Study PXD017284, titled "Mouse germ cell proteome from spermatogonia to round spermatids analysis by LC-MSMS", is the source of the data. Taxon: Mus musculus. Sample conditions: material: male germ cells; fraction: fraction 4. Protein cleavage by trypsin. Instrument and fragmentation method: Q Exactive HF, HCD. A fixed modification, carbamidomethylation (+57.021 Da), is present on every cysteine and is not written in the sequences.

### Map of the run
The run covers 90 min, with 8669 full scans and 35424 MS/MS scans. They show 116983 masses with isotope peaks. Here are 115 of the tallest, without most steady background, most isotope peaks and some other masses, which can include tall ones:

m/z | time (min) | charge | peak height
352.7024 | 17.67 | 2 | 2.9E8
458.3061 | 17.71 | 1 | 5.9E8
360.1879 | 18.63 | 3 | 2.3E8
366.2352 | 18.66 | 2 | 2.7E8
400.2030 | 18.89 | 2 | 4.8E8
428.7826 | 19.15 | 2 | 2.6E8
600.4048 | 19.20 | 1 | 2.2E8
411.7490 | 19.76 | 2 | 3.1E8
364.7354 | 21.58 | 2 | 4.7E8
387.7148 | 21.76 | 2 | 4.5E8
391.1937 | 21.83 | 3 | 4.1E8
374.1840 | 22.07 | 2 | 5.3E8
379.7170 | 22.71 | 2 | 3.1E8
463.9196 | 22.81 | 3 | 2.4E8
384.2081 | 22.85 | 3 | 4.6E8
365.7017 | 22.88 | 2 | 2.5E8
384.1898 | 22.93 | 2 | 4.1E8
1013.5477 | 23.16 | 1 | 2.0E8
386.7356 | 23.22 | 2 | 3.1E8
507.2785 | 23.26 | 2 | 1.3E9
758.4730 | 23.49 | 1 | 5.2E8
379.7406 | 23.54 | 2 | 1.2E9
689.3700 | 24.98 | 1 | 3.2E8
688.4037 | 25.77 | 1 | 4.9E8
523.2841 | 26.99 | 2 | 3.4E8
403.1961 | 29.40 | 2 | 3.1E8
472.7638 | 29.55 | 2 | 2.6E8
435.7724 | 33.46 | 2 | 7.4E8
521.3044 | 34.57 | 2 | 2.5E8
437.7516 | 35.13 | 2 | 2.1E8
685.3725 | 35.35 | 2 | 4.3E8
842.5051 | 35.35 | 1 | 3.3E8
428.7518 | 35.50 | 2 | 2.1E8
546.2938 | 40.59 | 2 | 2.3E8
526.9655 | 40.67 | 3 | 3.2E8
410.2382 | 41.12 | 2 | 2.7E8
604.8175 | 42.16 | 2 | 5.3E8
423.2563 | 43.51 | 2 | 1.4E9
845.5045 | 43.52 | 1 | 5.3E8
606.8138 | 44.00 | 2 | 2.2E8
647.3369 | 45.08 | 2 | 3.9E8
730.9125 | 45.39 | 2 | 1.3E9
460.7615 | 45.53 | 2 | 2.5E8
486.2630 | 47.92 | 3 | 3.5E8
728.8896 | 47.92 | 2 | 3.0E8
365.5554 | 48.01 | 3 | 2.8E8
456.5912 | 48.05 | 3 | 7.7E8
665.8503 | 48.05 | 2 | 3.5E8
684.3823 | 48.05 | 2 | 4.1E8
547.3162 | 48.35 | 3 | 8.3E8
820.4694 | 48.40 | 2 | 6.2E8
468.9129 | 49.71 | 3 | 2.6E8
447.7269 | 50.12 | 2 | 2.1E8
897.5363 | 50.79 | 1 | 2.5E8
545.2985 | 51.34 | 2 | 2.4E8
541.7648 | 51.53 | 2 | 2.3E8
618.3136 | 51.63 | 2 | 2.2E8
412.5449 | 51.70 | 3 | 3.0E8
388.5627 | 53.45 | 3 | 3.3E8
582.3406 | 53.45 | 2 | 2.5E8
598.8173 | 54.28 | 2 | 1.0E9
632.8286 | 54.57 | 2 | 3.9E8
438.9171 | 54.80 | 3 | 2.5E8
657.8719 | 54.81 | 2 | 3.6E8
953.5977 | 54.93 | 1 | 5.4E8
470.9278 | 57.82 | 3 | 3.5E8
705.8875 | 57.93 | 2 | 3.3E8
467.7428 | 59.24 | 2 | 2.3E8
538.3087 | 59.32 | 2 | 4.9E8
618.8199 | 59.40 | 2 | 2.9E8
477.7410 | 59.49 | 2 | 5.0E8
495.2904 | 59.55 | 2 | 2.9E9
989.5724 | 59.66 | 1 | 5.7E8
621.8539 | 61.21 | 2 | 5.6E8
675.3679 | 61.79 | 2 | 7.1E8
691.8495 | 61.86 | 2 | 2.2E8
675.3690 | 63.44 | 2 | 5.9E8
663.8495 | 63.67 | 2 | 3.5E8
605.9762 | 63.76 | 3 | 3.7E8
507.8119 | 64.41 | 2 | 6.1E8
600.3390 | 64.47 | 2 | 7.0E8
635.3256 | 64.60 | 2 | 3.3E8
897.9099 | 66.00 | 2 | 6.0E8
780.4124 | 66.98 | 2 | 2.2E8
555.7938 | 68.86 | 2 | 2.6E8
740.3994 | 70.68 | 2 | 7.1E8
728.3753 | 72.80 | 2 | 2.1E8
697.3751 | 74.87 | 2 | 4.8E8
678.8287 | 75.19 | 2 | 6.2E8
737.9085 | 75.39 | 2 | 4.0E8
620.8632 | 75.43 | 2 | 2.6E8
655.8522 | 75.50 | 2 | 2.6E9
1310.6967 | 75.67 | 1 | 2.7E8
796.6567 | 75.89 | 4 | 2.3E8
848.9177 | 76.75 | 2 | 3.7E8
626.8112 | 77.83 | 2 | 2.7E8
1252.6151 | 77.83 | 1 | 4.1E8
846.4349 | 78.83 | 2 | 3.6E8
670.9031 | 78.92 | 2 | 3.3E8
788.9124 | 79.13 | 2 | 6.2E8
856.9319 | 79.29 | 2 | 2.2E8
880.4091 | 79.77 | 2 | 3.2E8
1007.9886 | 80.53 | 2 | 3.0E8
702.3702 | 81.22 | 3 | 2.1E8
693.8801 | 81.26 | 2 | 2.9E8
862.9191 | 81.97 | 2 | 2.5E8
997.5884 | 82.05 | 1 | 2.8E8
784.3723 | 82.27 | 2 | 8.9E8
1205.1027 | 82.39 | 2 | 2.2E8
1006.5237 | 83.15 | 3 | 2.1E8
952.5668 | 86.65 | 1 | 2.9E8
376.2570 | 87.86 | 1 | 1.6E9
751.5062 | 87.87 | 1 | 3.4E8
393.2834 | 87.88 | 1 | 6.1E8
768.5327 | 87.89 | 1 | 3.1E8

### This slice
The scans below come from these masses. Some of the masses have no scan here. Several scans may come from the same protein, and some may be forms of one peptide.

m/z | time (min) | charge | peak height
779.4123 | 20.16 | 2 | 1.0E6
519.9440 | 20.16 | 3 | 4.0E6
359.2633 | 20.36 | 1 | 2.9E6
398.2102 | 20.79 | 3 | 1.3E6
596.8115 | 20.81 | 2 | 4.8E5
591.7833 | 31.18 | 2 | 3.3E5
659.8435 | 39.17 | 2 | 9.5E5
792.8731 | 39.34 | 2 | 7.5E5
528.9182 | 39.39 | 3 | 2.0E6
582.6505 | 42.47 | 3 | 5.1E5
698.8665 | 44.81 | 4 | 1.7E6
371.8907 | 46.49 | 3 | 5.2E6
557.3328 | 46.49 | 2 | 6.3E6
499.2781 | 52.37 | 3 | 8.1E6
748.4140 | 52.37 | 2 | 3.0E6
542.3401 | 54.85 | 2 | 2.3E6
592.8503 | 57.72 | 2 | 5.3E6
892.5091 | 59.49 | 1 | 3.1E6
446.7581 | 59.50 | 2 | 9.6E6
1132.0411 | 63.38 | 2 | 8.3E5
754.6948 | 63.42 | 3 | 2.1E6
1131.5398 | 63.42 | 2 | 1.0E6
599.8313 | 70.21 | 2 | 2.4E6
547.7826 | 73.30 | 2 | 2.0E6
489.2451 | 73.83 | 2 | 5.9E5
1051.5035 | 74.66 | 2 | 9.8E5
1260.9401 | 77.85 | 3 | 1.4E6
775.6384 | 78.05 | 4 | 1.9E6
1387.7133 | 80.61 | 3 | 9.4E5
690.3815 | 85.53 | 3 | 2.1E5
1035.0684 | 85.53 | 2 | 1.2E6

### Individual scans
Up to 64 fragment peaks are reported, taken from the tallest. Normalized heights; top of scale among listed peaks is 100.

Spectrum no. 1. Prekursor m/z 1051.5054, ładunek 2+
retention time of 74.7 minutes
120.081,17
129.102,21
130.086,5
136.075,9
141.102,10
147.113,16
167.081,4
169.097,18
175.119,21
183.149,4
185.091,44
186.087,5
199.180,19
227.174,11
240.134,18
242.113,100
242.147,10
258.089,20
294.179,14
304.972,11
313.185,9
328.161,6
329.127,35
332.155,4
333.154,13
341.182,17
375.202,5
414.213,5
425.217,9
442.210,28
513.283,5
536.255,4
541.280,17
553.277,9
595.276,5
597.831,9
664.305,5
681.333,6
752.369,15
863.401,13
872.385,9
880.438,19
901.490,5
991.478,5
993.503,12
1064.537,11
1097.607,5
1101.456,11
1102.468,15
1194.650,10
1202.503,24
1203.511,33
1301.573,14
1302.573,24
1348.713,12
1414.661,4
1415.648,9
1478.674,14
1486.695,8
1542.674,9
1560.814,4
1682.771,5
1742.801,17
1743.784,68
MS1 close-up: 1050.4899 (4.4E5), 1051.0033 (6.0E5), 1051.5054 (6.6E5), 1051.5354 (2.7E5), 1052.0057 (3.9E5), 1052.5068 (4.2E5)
Peak annotations: 147.113 (y1) | 294.179 (y2) | 425.217 (y3) | 553.277 (y4) | 681.333 (y5) | 752.369 (y6) | 880.438 (y7) | 993.503 (y8) | 1064.537 (y9) | 1542.674 (y13) | 227.174 (b2) | 129.102 (y1-H2O) | 130.086 (y1-NH3) | 536.255 (y4-NH3) | 664.305 (y5-NH3) | 863.401 (y7-NH3) | 1478.674 (y13-CH4SO) | 1682.771 (y15-CH4SO) | 199.180 (a2) | 313.185 (internal AIQ) | 328.161 (internal QAQ) | 333.154 (internal QGF) | 120.081 (Imm-F)
Putative IDs:
#1 LLQGFSEDM[Oxidation]AIQAQQMFK at M+1 (firm, 99%)
Protein: Histone acetyltransferase type B catalytic subunit (Hat1, Q8BY71)

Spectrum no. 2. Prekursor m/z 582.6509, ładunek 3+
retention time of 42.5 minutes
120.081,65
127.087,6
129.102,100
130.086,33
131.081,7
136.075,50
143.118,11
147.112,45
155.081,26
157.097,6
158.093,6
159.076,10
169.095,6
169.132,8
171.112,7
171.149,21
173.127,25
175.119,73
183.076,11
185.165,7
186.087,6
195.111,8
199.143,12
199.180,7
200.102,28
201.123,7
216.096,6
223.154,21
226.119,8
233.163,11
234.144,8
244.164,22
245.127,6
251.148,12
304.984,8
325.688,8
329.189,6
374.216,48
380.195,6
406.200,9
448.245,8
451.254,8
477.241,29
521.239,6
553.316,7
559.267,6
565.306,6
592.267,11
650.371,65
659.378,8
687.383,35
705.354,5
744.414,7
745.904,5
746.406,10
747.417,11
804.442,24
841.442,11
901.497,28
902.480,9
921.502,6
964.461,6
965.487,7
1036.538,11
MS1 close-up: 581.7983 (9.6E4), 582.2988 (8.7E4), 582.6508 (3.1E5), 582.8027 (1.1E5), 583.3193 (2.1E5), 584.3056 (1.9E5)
Peak annotations: 175.119 (y1) | 553.316 (y5) | 650.371 (y6) | 325.688 (y6²⁺) | 747.417 (y7) | 374.216 (y7²⁺) | 804.442 (y8) | 901.497 (y9) | 451.254 (y9²⁺) | 745.904 (y15²⁺) | 159.076 (b2) | 158.093 (y1-NH3) | 131.081 (a2) | 226.119 (internal PGA) | 477.241 (internal PPPQG) | 746.406 (y15²⁺ 13C)
Putative IDs:
#1 ASPPPQGPLPGPPGALHR (good, 90%)
Protein: OTU domain-containing protein 5 (Otud5, Q3U2S4)

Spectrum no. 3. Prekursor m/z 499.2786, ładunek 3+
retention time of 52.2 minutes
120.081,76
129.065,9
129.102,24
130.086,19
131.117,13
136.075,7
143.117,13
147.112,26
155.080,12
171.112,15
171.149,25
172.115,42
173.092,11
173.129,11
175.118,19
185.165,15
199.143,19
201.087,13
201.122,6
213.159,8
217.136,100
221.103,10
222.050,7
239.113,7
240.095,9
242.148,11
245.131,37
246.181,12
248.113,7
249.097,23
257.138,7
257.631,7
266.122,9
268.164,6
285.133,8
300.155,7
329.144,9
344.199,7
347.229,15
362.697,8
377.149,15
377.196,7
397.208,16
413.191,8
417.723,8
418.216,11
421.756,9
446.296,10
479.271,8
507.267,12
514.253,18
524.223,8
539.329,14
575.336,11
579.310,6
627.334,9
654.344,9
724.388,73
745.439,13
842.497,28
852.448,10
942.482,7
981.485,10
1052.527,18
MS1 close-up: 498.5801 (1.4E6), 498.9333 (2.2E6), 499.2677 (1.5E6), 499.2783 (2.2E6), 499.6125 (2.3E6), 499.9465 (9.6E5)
Peak annotations: 147.112 (y1) | 246.181 (y2) | 347.229 (y3) | 446.296 (y4) | 575.336 (y5) | 745.439 (y7) | 842.497 (y8) | 421.756 (y8²⁺) | 242.148 (b2) | 507.267 (b4) | 654.344 (b5) | 129.102 (y1-H2O) | 130.086 (y1-NH3) | 245.131 (b4-H2O²⁺) | 479.271 (a4) | 268.164 (internal PGI) | 300.155 (internal GIE) | 397.208 (internal PGIE) | 413.191 (internal QHF) | 120.081 (Imm-F)
Putative IDs:
#1 LQQHFPGIEVTVK (firm, 99%)
Protein: Ribonuclease H2 subunit A (Rnaseh2a, Q9CWY8)

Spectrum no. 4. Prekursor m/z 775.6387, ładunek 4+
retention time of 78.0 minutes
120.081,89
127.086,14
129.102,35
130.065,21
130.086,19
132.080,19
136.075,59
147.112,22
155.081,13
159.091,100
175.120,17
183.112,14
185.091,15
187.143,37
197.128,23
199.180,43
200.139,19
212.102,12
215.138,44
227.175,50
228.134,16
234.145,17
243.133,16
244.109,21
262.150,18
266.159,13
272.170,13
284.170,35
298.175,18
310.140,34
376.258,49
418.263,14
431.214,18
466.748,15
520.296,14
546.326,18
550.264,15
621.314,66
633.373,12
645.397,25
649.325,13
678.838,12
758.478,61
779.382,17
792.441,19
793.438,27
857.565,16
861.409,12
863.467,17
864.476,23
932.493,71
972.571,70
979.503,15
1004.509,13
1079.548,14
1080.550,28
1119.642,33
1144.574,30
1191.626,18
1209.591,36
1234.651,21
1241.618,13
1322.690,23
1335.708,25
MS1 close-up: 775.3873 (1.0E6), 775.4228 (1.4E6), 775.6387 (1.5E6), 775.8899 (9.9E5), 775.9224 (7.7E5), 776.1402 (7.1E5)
Peak annotations: 147.112 (y1) | 284.170 (y2) | 520.296 (y4) | 633.373 (y5) | 932.493 (y8) | 466.748 (y8²⁺) | 1144.574 (y10) | 1241.618 (y11) | 621.314 (y11²⁺) | 779.382 (y15²⁺) | 228.134 (b2) | 1191.626 (b10) | 129.102 (y1-H2O) | 130.086 (y1-NH3) | 266.159 (y2-H2O) | 1004.509 (b8-NH3) | 200.139 (a2) | 212.102 (internal GGP) | 310.140 (internal PPD) | 649.325 (internal PSDIHV) | 120.081 (Imm-F) | 136.075 (Imm-Y) | 159.091 (Imm-W)
Putative IDs:
#1 QVFKELEFLGWYTTGGPPDPSDIHVHK at M+2 (good, 90%)
Protein: COP9 signalosome complex subunit 6 (Cops6, O88545)

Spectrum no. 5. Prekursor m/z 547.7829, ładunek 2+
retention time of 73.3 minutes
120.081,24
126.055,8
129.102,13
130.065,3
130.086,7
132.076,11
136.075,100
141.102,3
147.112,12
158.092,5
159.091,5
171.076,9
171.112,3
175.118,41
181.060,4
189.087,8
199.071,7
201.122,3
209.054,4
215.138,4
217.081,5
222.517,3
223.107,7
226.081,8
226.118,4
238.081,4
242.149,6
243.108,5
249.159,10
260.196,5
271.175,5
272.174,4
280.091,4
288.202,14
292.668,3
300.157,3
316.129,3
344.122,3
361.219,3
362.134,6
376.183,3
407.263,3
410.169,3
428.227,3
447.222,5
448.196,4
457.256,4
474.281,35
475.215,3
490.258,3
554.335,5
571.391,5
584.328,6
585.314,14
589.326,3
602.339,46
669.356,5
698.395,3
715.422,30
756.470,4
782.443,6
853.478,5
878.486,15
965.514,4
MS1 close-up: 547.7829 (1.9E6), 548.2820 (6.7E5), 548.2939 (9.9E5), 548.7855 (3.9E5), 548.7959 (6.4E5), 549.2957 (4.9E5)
Peak annotations: 175.118 (y1) | 288.202 (y2) | 474.281 (y3) | 602.339 (y4) | 715.422 (y5) | 878.486 (y6) | 965.514 (y7) | 217.081 (b2) | 158.092 (y1-NH3) | 271.175 (y2-NH3) | 457.256 (y3-NH3) | 584.328 (y4-H2O) | 585.314 (y4-NH3) | 698.395 (y5-NH3) | 199.071 (b2-H2O) | 362.134 (b3-H2O) | 475.215 (b4-H2O) | 189.087 (a2) | 242.149 (internal LQ) | 428.227 (internal LQW) | 136.075 (Imm-Y) | 159.091 (Imm-W)
Putative IDs:
#1 ESYLQWLR (firm, 99%)
Protein: OTU domain-containing protein 5 (Otud5, Q3U2S4)

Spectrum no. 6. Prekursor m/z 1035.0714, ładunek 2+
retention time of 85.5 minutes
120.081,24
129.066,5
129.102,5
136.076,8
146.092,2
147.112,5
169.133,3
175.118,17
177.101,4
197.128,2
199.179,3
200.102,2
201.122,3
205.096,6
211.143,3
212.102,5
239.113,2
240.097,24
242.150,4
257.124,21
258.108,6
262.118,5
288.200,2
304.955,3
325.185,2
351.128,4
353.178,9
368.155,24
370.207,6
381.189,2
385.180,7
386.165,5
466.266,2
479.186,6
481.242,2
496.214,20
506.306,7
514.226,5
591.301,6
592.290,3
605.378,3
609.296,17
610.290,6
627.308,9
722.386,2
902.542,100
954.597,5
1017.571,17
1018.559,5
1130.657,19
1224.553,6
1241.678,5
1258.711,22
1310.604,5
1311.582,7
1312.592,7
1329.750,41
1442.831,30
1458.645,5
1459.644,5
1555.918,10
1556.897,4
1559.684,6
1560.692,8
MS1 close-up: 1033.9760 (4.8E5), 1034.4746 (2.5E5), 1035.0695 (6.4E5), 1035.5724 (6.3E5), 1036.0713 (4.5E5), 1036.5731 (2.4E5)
Peak annotations: 175.118 (y1) | 288.200 (y2) | 506.306 (y4) | 605.378 (y5) | 902.542 (y8) | 1017.571 (y9) | 1130.657 (y10) | 1258.711 (y11) | 1329.750 (y12) | 1442.831 (y13) | 1555.918 (y14) | 258.108 (b2) | 386.165 (b3) | 514.226 (b4) | 627.308 (b5) | 1241.678 (y11-NH3) | 240.097 (b2-H2O) | 368.155 (b3-H2O) | 496.214 (b4-H2O) | 609.296 (b5-H2O) | 722.386 (b6-H2O) | 200.102 (internal AQ) | 201.122 (internal SL) | 242.150 (internal QL) | 257.124 (internal QQ) | 370.207 (internal QQL) | 385.180 (internal QQQ) | 120.081 (Imm-F)
Putative IDs:
#1 EQQQLLAQLDPSLVAFLR (firm, 99%)
Protein: RNA polymerase II-associated protein 1 (Rpap1, Q80TE0)

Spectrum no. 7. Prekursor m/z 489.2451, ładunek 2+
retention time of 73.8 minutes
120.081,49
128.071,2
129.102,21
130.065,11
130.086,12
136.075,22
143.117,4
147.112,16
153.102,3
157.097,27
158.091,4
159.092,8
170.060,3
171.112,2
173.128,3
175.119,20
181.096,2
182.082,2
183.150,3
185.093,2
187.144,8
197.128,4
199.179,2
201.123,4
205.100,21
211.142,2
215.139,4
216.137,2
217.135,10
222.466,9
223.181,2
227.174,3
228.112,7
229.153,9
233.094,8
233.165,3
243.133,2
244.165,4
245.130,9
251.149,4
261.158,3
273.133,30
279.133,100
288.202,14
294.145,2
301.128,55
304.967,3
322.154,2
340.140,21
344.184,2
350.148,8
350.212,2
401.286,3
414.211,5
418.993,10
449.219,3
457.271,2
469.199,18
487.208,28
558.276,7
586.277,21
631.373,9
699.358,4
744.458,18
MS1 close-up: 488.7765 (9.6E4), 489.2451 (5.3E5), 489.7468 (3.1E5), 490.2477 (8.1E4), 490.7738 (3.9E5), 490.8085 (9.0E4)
Peak annotations: 182.082 (y1) | 279.133 (y2) | 301.128 (b2) | 487.208 (b3) | 586.277 (b4) | 699.358 (b5) | 469.199 (b3-H2O) | 273.133 (a2) | 183.150 (internal LP-CO) | 211.142 (internal LP) | 322.154 (internal YW-CO) | 350.148 (internal YW) | 449.219 (internal YWV) | 136.075 (Imm-Y) | 159.092 (Imm-W)
Putative IDs:
#1 HYWVLPY (good, 90%)
Protein: Bromodomain adjacent to zinc finger domain protein 2A (Baz2a, Q91YE5)

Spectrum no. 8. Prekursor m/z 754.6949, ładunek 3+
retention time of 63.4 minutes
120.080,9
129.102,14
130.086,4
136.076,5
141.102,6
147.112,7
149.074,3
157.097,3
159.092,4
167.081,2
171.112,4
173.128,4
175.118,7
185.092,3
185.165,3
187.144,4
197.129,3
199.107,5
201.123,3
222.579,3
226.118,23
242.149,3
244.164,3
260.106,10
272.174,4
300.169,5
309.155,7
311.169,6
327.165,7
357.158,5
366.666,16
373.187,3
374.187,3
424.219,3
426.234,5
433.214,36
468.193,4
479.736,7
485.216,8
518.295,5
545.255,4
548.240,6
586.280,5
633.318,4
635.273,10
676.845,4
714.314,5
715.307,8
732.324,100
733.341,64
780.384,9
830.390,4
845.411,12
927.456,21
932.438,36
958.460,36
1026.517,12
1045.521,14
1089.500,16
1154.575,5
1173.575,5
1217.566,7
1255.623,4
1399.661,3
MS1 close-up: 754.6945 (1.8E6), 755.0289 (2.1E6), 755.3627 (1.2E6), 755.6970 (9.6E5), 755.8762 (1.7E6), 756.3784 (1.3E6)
Peak annotations: 175.118 (y1) | 433.214 (y4) | 548.240 (y5) | 635.273 (y6) | 732.324 (y7) | 366.666 (y7²⁺) | 845.411 (y8) | 932.438 (y9) | 1045.521 (y10) | 1173.575 (y11) | 586.280 (b6) | 733.341 (b7) | 958.460 (b9) | 479.736 (b9²⁺) | 1089.500 (b10) | 545.255 (b10²⁺) | 1217.566 (b11) | 714.314 (y7-H2O) | 715.307 (y7-NH3) | 1399.661 (b13-H2O) | 157.097 (internal PS-CO) | 167.081 (internal PS-H2O) | 173.128 (internal LS-CO) | 185.092 (internal PS) | 201.123 (internal LS) | 226.118 (internal PQ) | 242.149 (internal QL) | 260.106 (internal QM) | 357.158 (internal PQM) | 373.187 (internal FPQ) | 485.216 (internal PQMQ) | 120.080 (Imm-F)
Putative IDs:
#1 KGPSSEFPQMQLSLPSDGSNR (firm, 99%)
Protein: DNA replication ATP-dependent helicase/nuclease DNA2 (Dna2, Q6ZQJ5)

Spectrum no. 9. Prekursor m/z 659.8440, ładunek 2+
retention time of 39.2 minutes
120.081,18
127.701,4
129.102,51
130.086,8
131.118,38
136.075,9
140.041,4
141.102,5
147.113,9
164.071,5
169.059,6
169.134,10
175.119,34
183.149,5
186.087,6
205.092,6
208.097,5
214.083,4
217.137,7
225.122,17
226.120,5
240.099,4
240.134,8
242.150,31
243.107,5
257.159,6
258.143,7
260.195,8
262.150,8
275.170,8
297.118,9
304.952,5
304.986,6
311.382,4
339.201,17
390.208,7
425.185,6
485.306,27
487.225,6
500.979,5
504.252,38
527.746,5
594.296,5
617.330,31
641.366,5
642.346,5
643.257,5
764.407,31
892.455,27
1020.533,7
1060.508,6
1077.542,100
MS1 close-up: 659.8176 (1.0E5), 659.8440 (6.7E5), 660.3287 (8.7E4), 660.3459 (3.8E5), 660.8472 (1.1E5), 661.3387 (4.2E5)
Peak annotations: 175.119 (y1) | 262.150 (y2) | 390.208 (y3) | 504.252 (y4) | 617.330 (y5) | 764.407 (y6) | 892.455 (y7) | 1020.533 (y8) | 1077.542 (y9) | 242.150 (b2) | 487.225 (y4-NH3) | 1060.508 (y9-NH3) | 594.296 (y10-H2O²⁺) | 225.122 (b2-NH3) | 186.087 (internal QG) | 243.107 (internal NQ) | 120.081 (Imm-F)
Putative IDs:
#1 LQGQQFLNQSR (firm, 99%)
Protein: Nuclear receptor coactivator 3 (Ncoa3, O09000)

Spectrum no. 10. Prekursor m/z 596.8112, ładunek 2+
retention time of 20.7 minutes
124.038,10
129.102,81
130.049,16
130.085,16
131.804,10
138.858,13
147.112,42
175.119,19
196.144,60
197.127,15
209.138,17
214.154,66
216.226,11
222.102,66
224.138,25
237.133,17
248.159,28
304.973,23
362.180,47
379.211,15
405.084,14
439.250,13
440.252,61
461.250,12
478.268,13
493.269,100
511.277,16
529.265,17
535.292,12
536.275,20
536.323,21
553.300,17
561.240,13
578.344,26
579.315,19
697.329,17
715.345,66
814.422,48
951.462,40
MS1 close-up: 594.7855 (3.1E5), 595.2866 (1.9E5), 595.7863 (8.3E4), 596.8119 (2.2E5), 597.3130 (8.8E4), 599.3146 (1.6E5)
Peak annotations: 147.112 (y1) | 248.159 (y2) | 529.265 (y5) | 715.345 (y6) | 814.422 (y7) | 951.462 (y8) | 379.211 (b3) | 478.268 (b4) | 129.102 (y1-H2O) | 130.085 (y1-NH3) | 697.329 (y6-H2O) | 224.138 (b2-H2O) | 362.180 (b3-NH3) | 461.250 (b4-NH3) | 214.154 (a2)
Putative IDs:
#1 QIHVWSGHTK (firm, 99%)
Protein: Pre-mRNA-processing factor 17 (Cdc40, Q9DC48)

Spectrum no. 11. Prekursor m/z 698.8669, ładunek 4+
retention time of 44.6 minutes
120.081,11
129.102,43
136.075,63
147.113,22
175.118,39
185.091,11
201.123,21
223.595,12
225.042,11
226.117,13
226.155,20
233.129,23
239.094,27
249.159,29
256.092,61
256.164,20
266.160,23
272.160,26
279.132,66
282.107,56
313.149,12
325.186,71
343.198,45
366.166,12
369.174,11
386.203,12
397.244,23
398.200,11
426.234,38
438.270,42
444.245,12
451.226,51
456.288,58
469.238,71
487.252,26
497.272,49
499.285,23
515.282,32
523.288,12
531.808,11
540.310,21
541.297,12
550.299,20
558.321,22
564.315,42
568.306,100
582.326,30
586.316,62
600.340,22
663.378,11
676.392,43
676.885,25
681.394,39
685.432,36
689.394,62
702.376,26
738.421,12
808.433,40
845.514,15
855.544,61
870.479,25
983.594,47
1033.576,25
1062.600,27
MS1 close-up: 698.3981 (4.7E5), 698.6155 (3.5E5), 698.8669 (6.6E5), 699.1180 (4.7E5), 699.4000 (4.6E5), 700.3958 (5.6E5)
Peak annotations: 175.118 (y1) | 808.433 (y6) | 1033.576 (y8) | 249.159 (a2) | 136.075 (Imm-Y)
Putative IDs:
#1 YIHKPTNPDGPPLAEQPKPLYPYR at M+1 (tentative, 40%)
#2 LGTALGSATSGSITKGLPSTRAADGPSYR (speculative, 10%)
Protein: Centrosomal protein of 76 kDa (Cep76, Q0VEJ0), if the peptide is right

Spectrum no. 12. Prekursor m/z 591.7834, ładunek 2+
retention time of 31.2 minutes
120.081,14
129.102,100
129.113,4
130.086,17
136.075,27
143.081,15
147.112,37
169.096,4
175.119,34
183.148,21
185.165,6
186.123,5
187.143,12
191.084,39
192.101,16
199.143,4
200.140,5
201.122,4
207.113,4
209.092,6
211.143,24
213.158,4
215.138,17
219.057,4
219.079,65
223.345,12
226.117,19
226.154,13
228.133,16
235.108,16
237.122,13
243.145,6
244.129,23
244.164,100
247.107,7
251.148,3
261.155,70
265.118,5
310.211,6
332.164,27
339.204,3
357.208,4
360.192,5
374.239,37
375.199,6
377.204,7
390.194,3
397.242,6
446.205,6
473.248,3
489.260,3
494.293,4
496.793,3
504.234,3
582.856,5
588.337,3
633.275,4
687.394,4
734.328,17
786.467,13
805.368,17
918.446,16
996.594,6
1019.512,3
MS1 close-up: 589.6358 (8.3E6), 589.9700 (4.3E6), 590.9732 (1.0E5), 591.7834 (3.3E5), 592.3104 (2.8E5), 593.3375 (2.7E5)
Peak annotations: 175.119 (y1) | 375.199 (y3) | 504.234 (y4) | 633.275 (y5) | 734.328 (y6) | 805.368 (y7) | 918.446 (y8) | 1019.512 (y9) | 265.118 (b2) | 247.107 (b2-H2O) | 360.192 (b3-H2O) | 237.122 (a2) | 129.113 (Imm-R) | 136.075 (Imm-Y)
Putative IDs:
#1 YTLATEEAER (firm, 99%)
Protein: COP9 signalosome complex subunit 6 (Cops6, O88545)

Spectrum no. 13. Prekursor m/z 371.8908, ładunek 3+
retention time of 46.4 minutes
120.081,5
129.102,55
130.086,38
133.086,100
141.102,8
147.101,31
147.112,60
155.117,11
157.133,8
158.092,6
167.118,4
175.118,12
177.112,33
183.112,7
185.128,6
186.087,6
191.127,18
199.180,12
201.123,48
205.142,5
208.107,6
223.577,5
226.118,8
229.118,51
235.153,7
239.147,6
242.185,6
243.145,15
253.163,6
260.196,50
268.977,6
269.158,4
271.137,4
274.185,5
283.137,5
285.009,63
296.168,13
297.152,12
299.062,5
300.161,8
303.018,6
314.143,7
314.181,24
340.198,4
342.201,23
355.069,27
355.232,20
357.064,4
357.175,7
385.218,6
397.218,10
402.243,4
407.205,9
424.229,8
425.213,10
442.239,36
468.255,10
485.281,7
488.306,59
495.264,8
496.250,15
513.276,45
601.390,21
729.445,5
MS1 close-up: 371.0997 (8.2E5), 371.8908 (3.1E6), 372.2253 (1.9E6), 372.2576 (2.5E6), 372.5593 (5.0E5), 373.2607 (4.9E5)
Peak annotations: 147.112 (y1) | 260.196 (y2) | 488.306 (y4) | 601.390 (y5) | 729.445 (y7) | 243.145 (b2) | 314.181 (b3) | 385.218 (b4) | 442.239 (b5) | 513.276 (b6) | 129.102 (y1-H2O) | 130.086 (y1-NH3) | 242.185 (y2-H2O) | 226.118 (b2-NH3) | 296.168 (b3-H2O) | 297.152 (b3-NH3) | 424.229 (b5-H2O) | 425.213 (b5-NH3) | 495.264 (b6-H2O) | 496.250 (b6-NH3) | 485.281 (a6) | 271.137 (internal AAGA) | 314.143 (internal NAAG) | 342.201 (internal LDL) | 357.175 (internal GALD)
Putative IDs:
#1 KNAAGALDLLK (firm, 99%)
Protein: Transcription elongation factor A protein 1 (Tcea1, P10711)

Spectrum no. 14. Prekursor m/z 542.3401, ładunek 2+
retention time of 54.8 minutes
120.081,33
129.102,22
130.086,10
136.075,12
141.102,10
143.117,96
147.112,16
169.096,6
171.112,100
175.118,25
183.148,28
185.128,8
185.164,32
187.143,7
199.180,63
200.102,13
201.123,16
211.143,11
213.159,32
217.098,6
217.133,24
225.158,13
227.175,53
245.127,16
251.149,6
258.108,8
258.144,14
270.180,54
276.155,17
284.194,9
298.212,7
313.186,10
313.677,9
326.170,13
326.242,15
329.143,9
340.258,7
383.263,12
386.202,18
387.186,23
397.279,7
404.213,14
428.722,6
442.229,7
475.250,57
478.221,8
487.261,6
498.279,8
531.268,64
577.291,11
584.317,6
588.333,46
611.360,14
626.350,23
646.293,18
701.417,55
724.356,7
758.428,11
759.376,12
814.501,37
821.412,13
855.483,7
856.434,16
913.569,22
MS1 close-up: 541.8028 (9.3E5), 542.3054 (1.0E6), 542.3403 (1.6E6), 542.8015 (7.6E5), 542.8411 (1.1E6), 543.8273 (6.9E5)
Peak annotations: 147.112 (y1) | 276.155 (y2) | 404.213 (y3) | 475.250 (y4) | 588.333 (y5) | 701.417 (y6) | 814.501 (y7) | 913.569 (y8) | 171.112 (b2) | 270.180 (b3) | 383.263 (b4) | 129.102 (y1-H2O) | 130.086 (y1-NH3) | 258.144 (y2-H2O) | 386.202 (y3-H2O) | 387.186 (y3-NH3) | 143.117 (a2) | 185.128 (internal IA) | 185.164 (internal VL-CO) | 199.180 (internal LL-CO) | 200.102 (internal AQ) | 213.159 (internal VL) | 227.175 (internal LL) | 258.108 (internal QE) | 298.212 (internal LIA) | 313.186 (internal IAQ) | 326.242 (internal VLL) | 329.143 (internal AQE) | 340.258 (internal LLI) | 442.229 (internal IAQE)
Putative IDs:
#1 AVVLLIAQEK (firm, 99%)
Protein: Glutathione synthetase (Gss, P51855)

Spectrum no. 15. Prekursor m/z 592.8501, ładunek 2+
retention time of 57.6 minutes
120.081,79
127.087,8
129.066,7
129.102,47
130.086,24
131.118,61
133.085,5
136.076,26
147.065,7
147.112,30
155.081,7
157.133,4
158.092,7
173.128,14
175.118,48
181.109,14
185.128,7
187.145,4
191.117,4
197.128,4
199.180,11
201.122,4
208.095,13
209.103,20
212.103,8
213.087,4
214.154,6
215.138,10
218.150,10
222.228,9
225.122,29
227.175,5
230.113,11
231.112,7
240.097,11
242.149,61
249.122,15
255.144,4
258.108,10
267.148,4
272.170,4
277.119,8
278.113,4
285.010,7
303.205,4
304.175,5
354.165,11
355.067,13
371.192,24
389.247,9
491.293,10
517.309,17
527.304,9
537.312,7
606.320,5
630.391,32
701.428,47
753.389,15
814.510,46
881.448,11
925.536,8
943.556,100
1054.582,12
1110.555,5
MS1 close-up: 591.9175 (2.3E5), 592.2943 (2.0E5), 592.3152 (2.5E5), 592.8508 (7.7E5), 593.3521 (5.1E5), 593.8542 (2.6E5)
Peak annotations: 175.118 (y1) | 389.247 (y3) | 517.309 (y4) | 630.391 (y5) | 701.428 (y6) | 814.510 (y7) | 943.556 (y8) | 242.149 (b2) | 371.192 (b3) | 158.092 (y1-NH3) | 925.536 (y8-H2O) | 1054.582 (y9-NH3) | 527.304 (y9-H2O²⁺) | 225.122 (b2-NH3) | 354.165 (b3-NH3) | 214.154 (a2) | 157.133 (internal LA-CO) | 185.128 (internal LA) | 187.145 (internal TL-CO) | 197.128 (internal TL-H2O) | 212.103 (internal QT-H2O) | 215.138 (internal TL) | 230.113 (internal QT) | 240.097 (internal QE-H2O) | 258.108 (internal QE)
Putative IDs:
#1 LQELALQTLR (firm, 99%)
Protein: DNA replication ATP-dependent helicase/nuclease DNA2 (Dna2, Q6ZQJ5)

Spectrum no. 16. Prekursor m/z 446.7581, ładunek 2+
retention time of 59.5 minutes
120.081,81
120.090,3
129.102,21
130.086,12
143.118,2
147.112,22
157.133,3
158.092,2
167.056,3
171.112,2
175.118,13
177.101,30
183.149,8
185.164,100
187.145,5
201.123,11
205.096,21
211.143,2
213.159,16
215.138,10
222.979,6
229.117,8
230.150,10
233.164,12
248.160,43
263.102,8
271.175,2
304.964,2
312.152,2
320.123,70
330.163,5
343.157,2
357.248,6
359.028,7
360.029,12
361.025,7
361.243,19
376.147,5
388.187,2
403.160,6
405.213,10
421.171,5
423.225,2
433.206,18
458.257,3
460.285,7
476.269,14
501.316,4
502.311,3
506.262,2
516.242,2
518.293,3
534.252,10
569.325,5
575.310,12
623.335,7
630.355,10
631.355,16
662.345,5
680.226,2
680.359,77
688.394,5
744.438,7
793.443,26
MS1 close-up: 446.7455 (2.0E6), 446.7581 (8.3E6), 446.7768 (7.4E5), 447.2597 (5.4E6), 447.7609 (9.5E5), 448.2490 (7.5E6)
Peak annotations: 147.112 (y1) | 248.160 (y2) | 361.243 (y3) | 476.269 (y4) | 623.335 (y5) | 680.359 (y6) | 793.443 (y7) | 213.159 (b2) | 129.102 (y1-H2O) | 130.086 (y1-NH3) | 230.150 (y2-H2O) | 458.257 (y4-H2O) | 662.345 (y6-H2O) | 185.164 (a2) | 143.118 (internal LG-CO) | 171.112 (internal LG) | 177.101 (internal GF-CO) | 187.145 (internal LT-CO) | 201.123 (internal DL-CO) | 205.096 (internal GF) | 215.138 (internal LT) | 229.117 (internal DL) | 263.102 (internal FD) | 312.152 (internal DLT-H2O) | 320.123 (internal GFD) | 330.163 (internal DLT) | 433.206 (internal LGFD) | 120.081 (Imm-F)
Putative IDs:
#1 VLGFDLTK (firm, 99%)
Protein: Bromodomain adjacent to zinc finger domain protein 2A (Baz2a, Q91YE5)

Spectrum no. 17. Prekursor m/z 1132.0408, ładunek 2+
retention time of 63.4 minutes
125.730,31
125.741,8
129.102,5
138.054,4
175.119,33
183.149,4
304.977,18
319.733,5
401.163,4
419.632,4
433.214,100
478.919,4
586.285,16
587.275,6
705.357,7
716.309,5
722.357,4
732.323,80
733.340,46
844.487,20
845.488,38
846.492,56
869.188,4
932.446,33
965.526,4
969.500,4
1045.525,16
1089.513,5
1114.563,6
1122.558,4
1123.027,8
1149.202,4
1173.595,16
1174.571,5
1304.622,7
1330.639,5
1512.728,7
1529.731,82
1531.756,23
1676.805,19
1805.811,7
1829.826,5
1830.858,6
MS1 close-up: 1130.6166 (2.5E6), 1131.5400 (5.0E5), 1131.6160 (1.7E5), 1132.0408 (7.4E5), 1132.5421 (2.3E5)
Peak annotations: 175.119 (y1) | 433.214 (y4) | 732.323 (y7) | 932.446 (y9) | 1045.525 (y10) | 1173.595 (y11) | 1304.622 (y12) | 1529.731 (y14) | 1676.805 (y15) | 586.285 (b6) | 733.340 (b7) | 1089.513 (b10) | 1330.639 (b12) | 1512.728 (b14-H2O) | 705.357 (a7) | 1123.027 (p-NH3²⁺) | 401.163 (internal PSSE)
Putative IDs:
#1 KGPSSEFPQMQLSLPSDGSNR at M+1 (good, 90%)
Protein: DNA replication ATP-dependent helicase/nuclease DNA2 (Dna2, Q6ZQJ5)

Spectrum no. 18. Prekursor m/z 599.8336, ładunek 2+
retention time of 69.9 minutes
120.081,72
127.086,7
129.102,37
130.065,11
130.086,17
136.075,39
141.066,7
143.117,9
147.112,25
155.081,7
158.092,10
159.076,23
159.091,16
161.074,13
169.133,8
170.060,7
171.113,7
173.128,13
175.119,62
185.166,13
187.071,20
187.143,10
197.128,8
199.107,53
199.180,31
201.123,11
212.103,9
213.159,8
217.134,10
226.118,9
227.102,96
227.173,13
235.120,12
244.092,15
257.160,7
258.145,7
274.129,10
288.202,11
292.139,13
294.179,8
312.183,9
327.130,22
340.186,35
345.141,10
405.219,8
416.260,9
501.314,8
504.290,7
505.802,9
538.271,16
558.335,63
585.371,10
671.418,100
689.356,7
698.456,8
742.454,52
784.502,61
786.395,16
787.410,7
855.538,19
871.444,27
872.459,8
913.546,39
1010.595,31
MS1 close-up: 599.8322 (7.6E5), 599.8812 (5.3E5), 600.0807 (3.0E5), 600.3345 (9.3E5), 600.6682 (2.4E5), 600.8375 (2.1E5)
Peak annotations: 175.119 (y1) | 501.314 (y4) | 558.335 (y5) | 671.418 (y6) | 784.502 (y7) | 913.546 (y8) | 1010.595 (y9) | 505.802 (y9²⁺) | 158.092 (y1-NH3) | 257.160 (y2-NH3) | 161.074 (a2) | 340.186 (internal PEI)
Putative IDs:
#1 GMPEILGQVVR (firm, 99%)
Protein: TELO2-interacting protein 2 (Tti2, Q8BGV4)

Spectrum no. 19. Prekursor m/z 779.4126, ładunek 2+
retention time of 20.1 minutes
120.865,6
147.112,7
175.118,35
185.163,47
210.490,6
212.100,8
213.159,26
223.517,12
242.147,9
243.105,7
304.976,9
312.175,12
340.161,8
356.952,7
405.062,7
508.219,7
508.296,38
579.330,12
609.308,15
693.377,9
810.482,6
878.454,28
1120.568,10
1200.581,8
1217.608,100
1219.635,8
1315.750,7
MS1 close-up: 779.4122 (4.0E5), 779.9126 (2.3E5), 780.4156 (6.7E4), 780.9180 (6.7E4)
Peak annotations: 175.118 (y1) | 312.175 (y2) | 508.296 (y4) | 579.330 (y5) | 693.377 (y6) | 878.454 (y8) | 1217.608 (y11) | 609.308 (y11²⁺) | 213.159 (b2) | 1200.581 (y11-NH3) | 185.163 (a2) | 212.100 (internal PN) | 242.147 (internal LQ) | 340.161 (internal QPN)
Putative IDs:
#1 VLQPNQGQNAPVHR (firm, 99%)
Protein: Centriolar coiled-coil protein of 110 kDa (Ccp110, Q7TSH4)

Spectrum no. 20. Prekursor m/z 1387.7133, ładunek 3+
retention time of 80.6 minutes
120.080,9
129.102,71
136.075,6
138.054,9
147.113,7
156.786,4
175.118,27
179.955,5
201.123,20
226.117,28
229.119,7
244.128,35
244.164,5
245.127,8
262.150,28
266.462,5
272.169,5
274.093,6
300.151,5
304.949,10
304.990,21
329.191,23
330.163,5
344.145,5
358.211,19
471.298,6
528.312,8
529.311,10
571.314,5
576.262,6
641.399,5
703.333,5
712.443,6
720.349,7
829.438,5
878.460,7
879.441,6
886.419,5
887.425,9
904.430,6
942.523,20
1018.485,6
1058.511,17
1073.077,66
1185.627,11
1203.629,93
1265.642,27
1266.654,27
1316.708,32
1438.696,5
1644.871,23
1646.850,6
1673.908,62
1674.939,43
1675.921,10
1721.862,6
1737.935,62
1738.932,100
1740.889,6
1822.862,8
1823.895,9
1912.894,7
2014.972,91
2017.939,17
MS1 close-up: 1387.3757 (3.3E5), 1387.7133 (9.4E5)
Peak annotations: no ion series assigned
Putative IDs: not identified

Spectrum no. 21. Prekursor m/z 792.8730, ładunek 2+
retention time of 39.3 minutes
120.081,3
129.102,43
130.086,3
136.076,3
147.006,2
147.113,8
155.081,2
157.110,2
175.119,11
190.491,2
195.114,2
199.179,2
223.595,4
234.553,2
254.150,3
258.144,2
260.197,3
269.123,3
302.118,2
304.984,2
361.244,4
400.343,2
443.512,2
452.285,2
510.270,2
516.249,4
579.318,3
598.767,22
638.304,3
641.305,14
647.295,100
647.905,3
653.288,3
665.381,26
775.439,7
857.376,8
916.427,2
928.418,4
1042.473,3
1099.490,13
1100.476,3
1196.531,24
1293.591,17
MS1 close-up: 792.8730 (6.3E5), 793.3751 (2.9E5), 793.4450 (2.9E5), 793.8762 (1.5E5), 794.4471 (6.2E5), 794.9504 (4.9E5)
Peak annotations: 175.119 (y1) | 510.270 (y4) | 641.305 (y5) | 857.376 (y7) | 928.418 (y8) | 1042.473 (y9) | 1099.490 (y10) | 1196.531 (y11) | 598.767 (y11²⁺) | 1293.591 (y12) | 647.295 (y12²⁺) | 157.110 (y1-H2O) | 638.304 (y12-H2O²⁺) | 155.081 (internal PG) | 195.114 (internal PP) | 269.123 (internal PGN) | 120.081 (Imm-F) | 136.076 (Imm-Y)
Putative IDs:
#1 YKPPGNATDMSTFR (firm, 98%)
Protein: Intraflagellar transport protein 81 homolog (Ift81, O35594)

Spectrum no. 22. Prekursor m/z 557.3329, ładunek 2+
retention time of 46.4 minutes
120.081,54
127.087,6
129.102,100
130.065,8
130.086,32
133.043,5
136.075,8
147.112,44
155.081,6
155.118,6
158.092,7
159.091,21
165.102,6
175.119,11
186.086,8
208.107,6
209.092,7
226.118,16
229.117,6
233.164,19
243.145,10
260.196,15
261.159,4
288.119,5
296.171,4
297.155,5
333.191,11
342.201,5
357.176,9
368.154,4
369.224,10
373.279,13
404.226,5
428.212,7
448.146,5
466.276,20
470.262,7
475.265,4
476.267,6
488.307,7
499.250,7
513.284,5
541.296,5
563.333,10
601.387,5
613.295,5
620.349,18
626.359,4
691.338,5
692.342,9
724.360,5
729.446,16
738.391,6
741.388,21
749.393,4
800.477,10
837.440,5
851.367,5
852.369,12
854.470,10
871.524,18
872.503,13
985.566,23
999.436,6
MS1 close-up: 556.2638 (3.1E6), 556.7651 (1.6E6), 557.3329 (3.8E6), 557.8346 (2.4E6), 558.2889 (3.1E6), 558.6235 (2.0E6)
Same neutral mass as scan 13, in a different charge state and at about the same time. Shared peaks include that scan's b2, y1, y2, y4, y5 and y7.
Peak annotations: 147.112 (y1) | 260.196 (y2) | 373.279 (y3) | 488.307 (y4) | 601.387 (y5) | 729.446 (y7) | 800.477 (y8) | 871.524 (y9) | 985.566 (y10) | 243.145 (b2) | 626.359 (b7) | 741.388 (b8) | 854.470 (b9) | 129.102 (y1-H2O) | 130.086 (y1-NH3) | 226.118 (b2-NH3) | 296.171 (b3-H2O) | 297.155 (b3-NH3) | 724.360 (b8-NH3) | 837.440 (b9-NH3) | 342.201 (internal LDL) | 357.176 (internal GALD)
Putative IDs:
#1 KNAAGALDLLK (firm, 99%)
Protein: Transcription elongation factor A protein 1 (Tcea1, P10711)
Probable second peptide in the scan: KFGGPPPGWEGPPPPR/3 at m/z 558.29, with 175.119 (y1) | 333.191 (b3) | 369.224 (y3) | 466.276 (y4) | 620.349 (y6) | 738.391 (b8) | 749.393 (y7)

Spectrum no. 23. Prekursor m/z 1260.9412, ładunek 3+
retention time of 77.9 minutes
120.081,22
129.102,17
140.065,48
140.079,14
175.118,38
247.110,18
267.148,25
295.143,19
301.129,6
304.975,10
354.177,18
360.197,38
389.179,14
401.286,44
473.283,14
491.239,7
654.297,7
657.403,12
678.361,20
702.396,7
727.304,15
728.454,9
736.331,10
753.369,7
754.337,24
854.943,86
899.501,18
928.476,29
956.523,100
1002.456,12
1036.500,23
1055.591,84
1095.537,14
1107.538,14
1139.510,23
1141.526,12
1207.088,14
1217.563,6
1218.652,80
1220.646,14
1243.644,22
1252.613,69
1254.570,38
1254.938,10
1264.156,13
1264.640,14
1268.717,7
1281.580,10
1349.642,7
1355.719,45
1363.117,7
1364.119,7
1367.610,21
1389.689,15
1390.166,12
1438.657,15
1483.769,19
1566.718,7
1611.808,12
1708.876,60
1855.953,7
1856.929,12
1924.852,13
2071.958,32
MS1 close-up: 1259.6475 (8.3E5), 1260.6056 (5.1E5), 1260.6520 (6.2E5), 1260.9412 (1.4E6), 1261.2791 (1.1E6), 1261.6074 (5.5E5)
Peak annotations: 175.118 (y1) | 360.197 (y3) | 473.283 (y4) | 657.403 (y6) | 899.501 (y9) | 956.523 (y10) | 1055.591 (y11) | 1218.652 (y12) | 1355.719 (y13) | 678.361 (y13²⁺) | 1483.769 (y14) | 1611.808 (y16) | 1708.876 (y17) | 854.943 (y17²⁺) | 1855.953 (y18) | 928.476 (y18²⁺) | 1036.500 (y20²⁺) | 1107.538 (y22²⁺) | 1207.088 (y24²⁺) | 1389.689 (y27²⁺) | 295.143 (b2) | 754.337 (b6) | 1002.456 (b8) | 1139.510 (b9) | 1367.610 (b11) | 1438.657 (b12) | 1566.718 (b13) | 1924.852 (b17) | 2071.958 (b18) | 1281.580 (b23²⁺) | 1363.117 (b24²⁺) | 736.331 (b6-H2O) | 267.148 (a2) | 354.177 (a3) | 1254.938 (p-NH3³⁺) | 301.129 (internal HY) | 654.297 (internal PGAQHY) | 120.081 (Imm-F)
Putative IDs:
#1 FFSDKETFHDIAQAASEFPGAQHYVGGNAALIGQR at M+1 (firm, 99%)
Protein: ADP-dependent glucokinase (Adpgk, Q8VDL4)

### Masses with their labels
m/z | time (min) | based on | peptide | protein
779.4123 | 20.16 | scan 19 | VLQPNQGQNAPVHR | Ccp110
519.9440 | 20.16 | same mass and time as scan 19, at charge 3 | VLQPNQGQNAPVHR | Ccp110
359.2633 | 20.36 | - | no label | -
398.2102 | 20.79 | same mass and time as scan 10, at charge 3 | QIHVWSGHTK | Cdc40
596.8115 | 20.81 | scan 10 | QIHVWSGHTK | Cdc40
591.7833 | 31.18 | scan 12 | YTLATEEAER | Cops6
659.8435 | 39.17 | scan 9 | LQGQQFLNQSR | Ncoa3
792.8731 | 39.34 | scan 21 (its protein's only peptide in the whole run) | YKPPGNATDMSTFR | Ift81 (rests on one peptide)
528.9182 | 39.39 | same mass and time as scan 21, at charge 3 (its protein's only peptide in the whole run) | YKPPGNATDMSTFR | Ift81 (rests on one peptide)
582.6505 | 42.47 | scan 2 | ASPPPQGPLPGPPGALHR | Otud5
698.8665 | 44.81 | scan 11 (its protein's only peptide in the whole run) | YIHKPTNPDGPPLAEQPKPLYPYR at M+1 (only a guess) | Cep76, if the peptide is right (rests on one peptide)
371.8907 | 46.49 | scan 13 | KNAAGALDLLK | Tcea1
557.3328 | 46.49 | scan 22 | KNAAGALDLLK | Tcea1
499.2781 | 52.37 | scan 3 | LQQHFPGIEVTVK | Rnaseh2a
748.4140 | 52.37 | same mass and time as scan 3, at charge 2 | LQQHFPGIEVTVK | Rnaseh2a
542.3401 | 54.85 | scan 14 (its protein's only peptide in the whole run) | AVVLLIAQEK | Gss (rests on one peptide)
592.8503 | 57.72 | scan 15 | LQELALQTLR | Dna2
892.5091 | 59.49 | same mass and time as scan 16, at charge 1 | VLGFDLTK | Baz2a
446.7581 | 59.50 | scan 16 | VLGFDLTK | Baz2a
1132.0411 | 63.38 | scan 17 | KGPSSEFPQMQLSLPSDGSNR at M+1 | Dna2
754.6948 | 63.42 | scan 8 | KGPSSEFPQMQLSLPSDGSNR | Dna2
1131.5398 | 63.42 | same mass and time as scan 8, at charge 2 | KGPSSEFPQMQLSLPSDGSNR | Dna2
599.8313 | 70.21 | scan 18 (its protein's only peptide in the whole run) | GMPEILGQVVR | Tti2 (rests on one peptide)
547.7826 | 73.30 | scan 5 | ESYLQWLR | Otud5
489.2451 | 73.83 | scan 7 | HYWVLPY | Baz2a
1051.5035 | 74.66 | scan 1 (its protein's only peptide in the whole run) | LLQGFSEDM[Oxidation]AIQAQQMFK at M+1 | Hat1 (rests on one peptide)
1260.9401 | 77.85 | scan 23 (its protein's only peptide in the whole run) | FFSDKETFHDIAQAASEFPGAQHYVGGNAALIGQR at M+1 | Adpgk (rests on one peptide)
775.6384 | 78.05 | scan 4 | QVFKELEFLGWYTTGGPPDPSDIHVHK at M+2 | Cops6
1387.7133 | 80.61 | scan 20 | no label | -
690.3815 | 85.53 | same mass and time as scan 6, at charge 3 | EQQQLLAQLDPSLVAFLR | Rpap1
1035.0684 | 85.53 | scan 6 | EQQQLLAQLDPSLVAFLR | Rpap1

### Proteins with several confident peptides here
- Scans 2 and 5: 2 peptides of OTU domain-containing protein 5 (Otud5, Q3U2S4). These scans cover residues 63-80 and 400-407 of its 566 residues.
- Scans 4 and 12: 2 peptides of COP9 signalosome complex subunit 6 (Cops6, O88545). These scans cover residues 111-137 and 185-194 of its 324 residues.
- Scans 7 and 16: 2 peptides of Bromodomain adjacent to zinc finger domain protein 2A (Baz2a, Q91YE5). These scans cover residues 858-865 and 1115-1121 of its 1889 residues.
- Scans 8, 15 and 17: 2 peptides of DNA replication ATP-dependent helicase/nuclease DNA2 (Dna2, Q6ZQJ5). These scans cover residues 180-189 and 228-248 of its 1062 residues.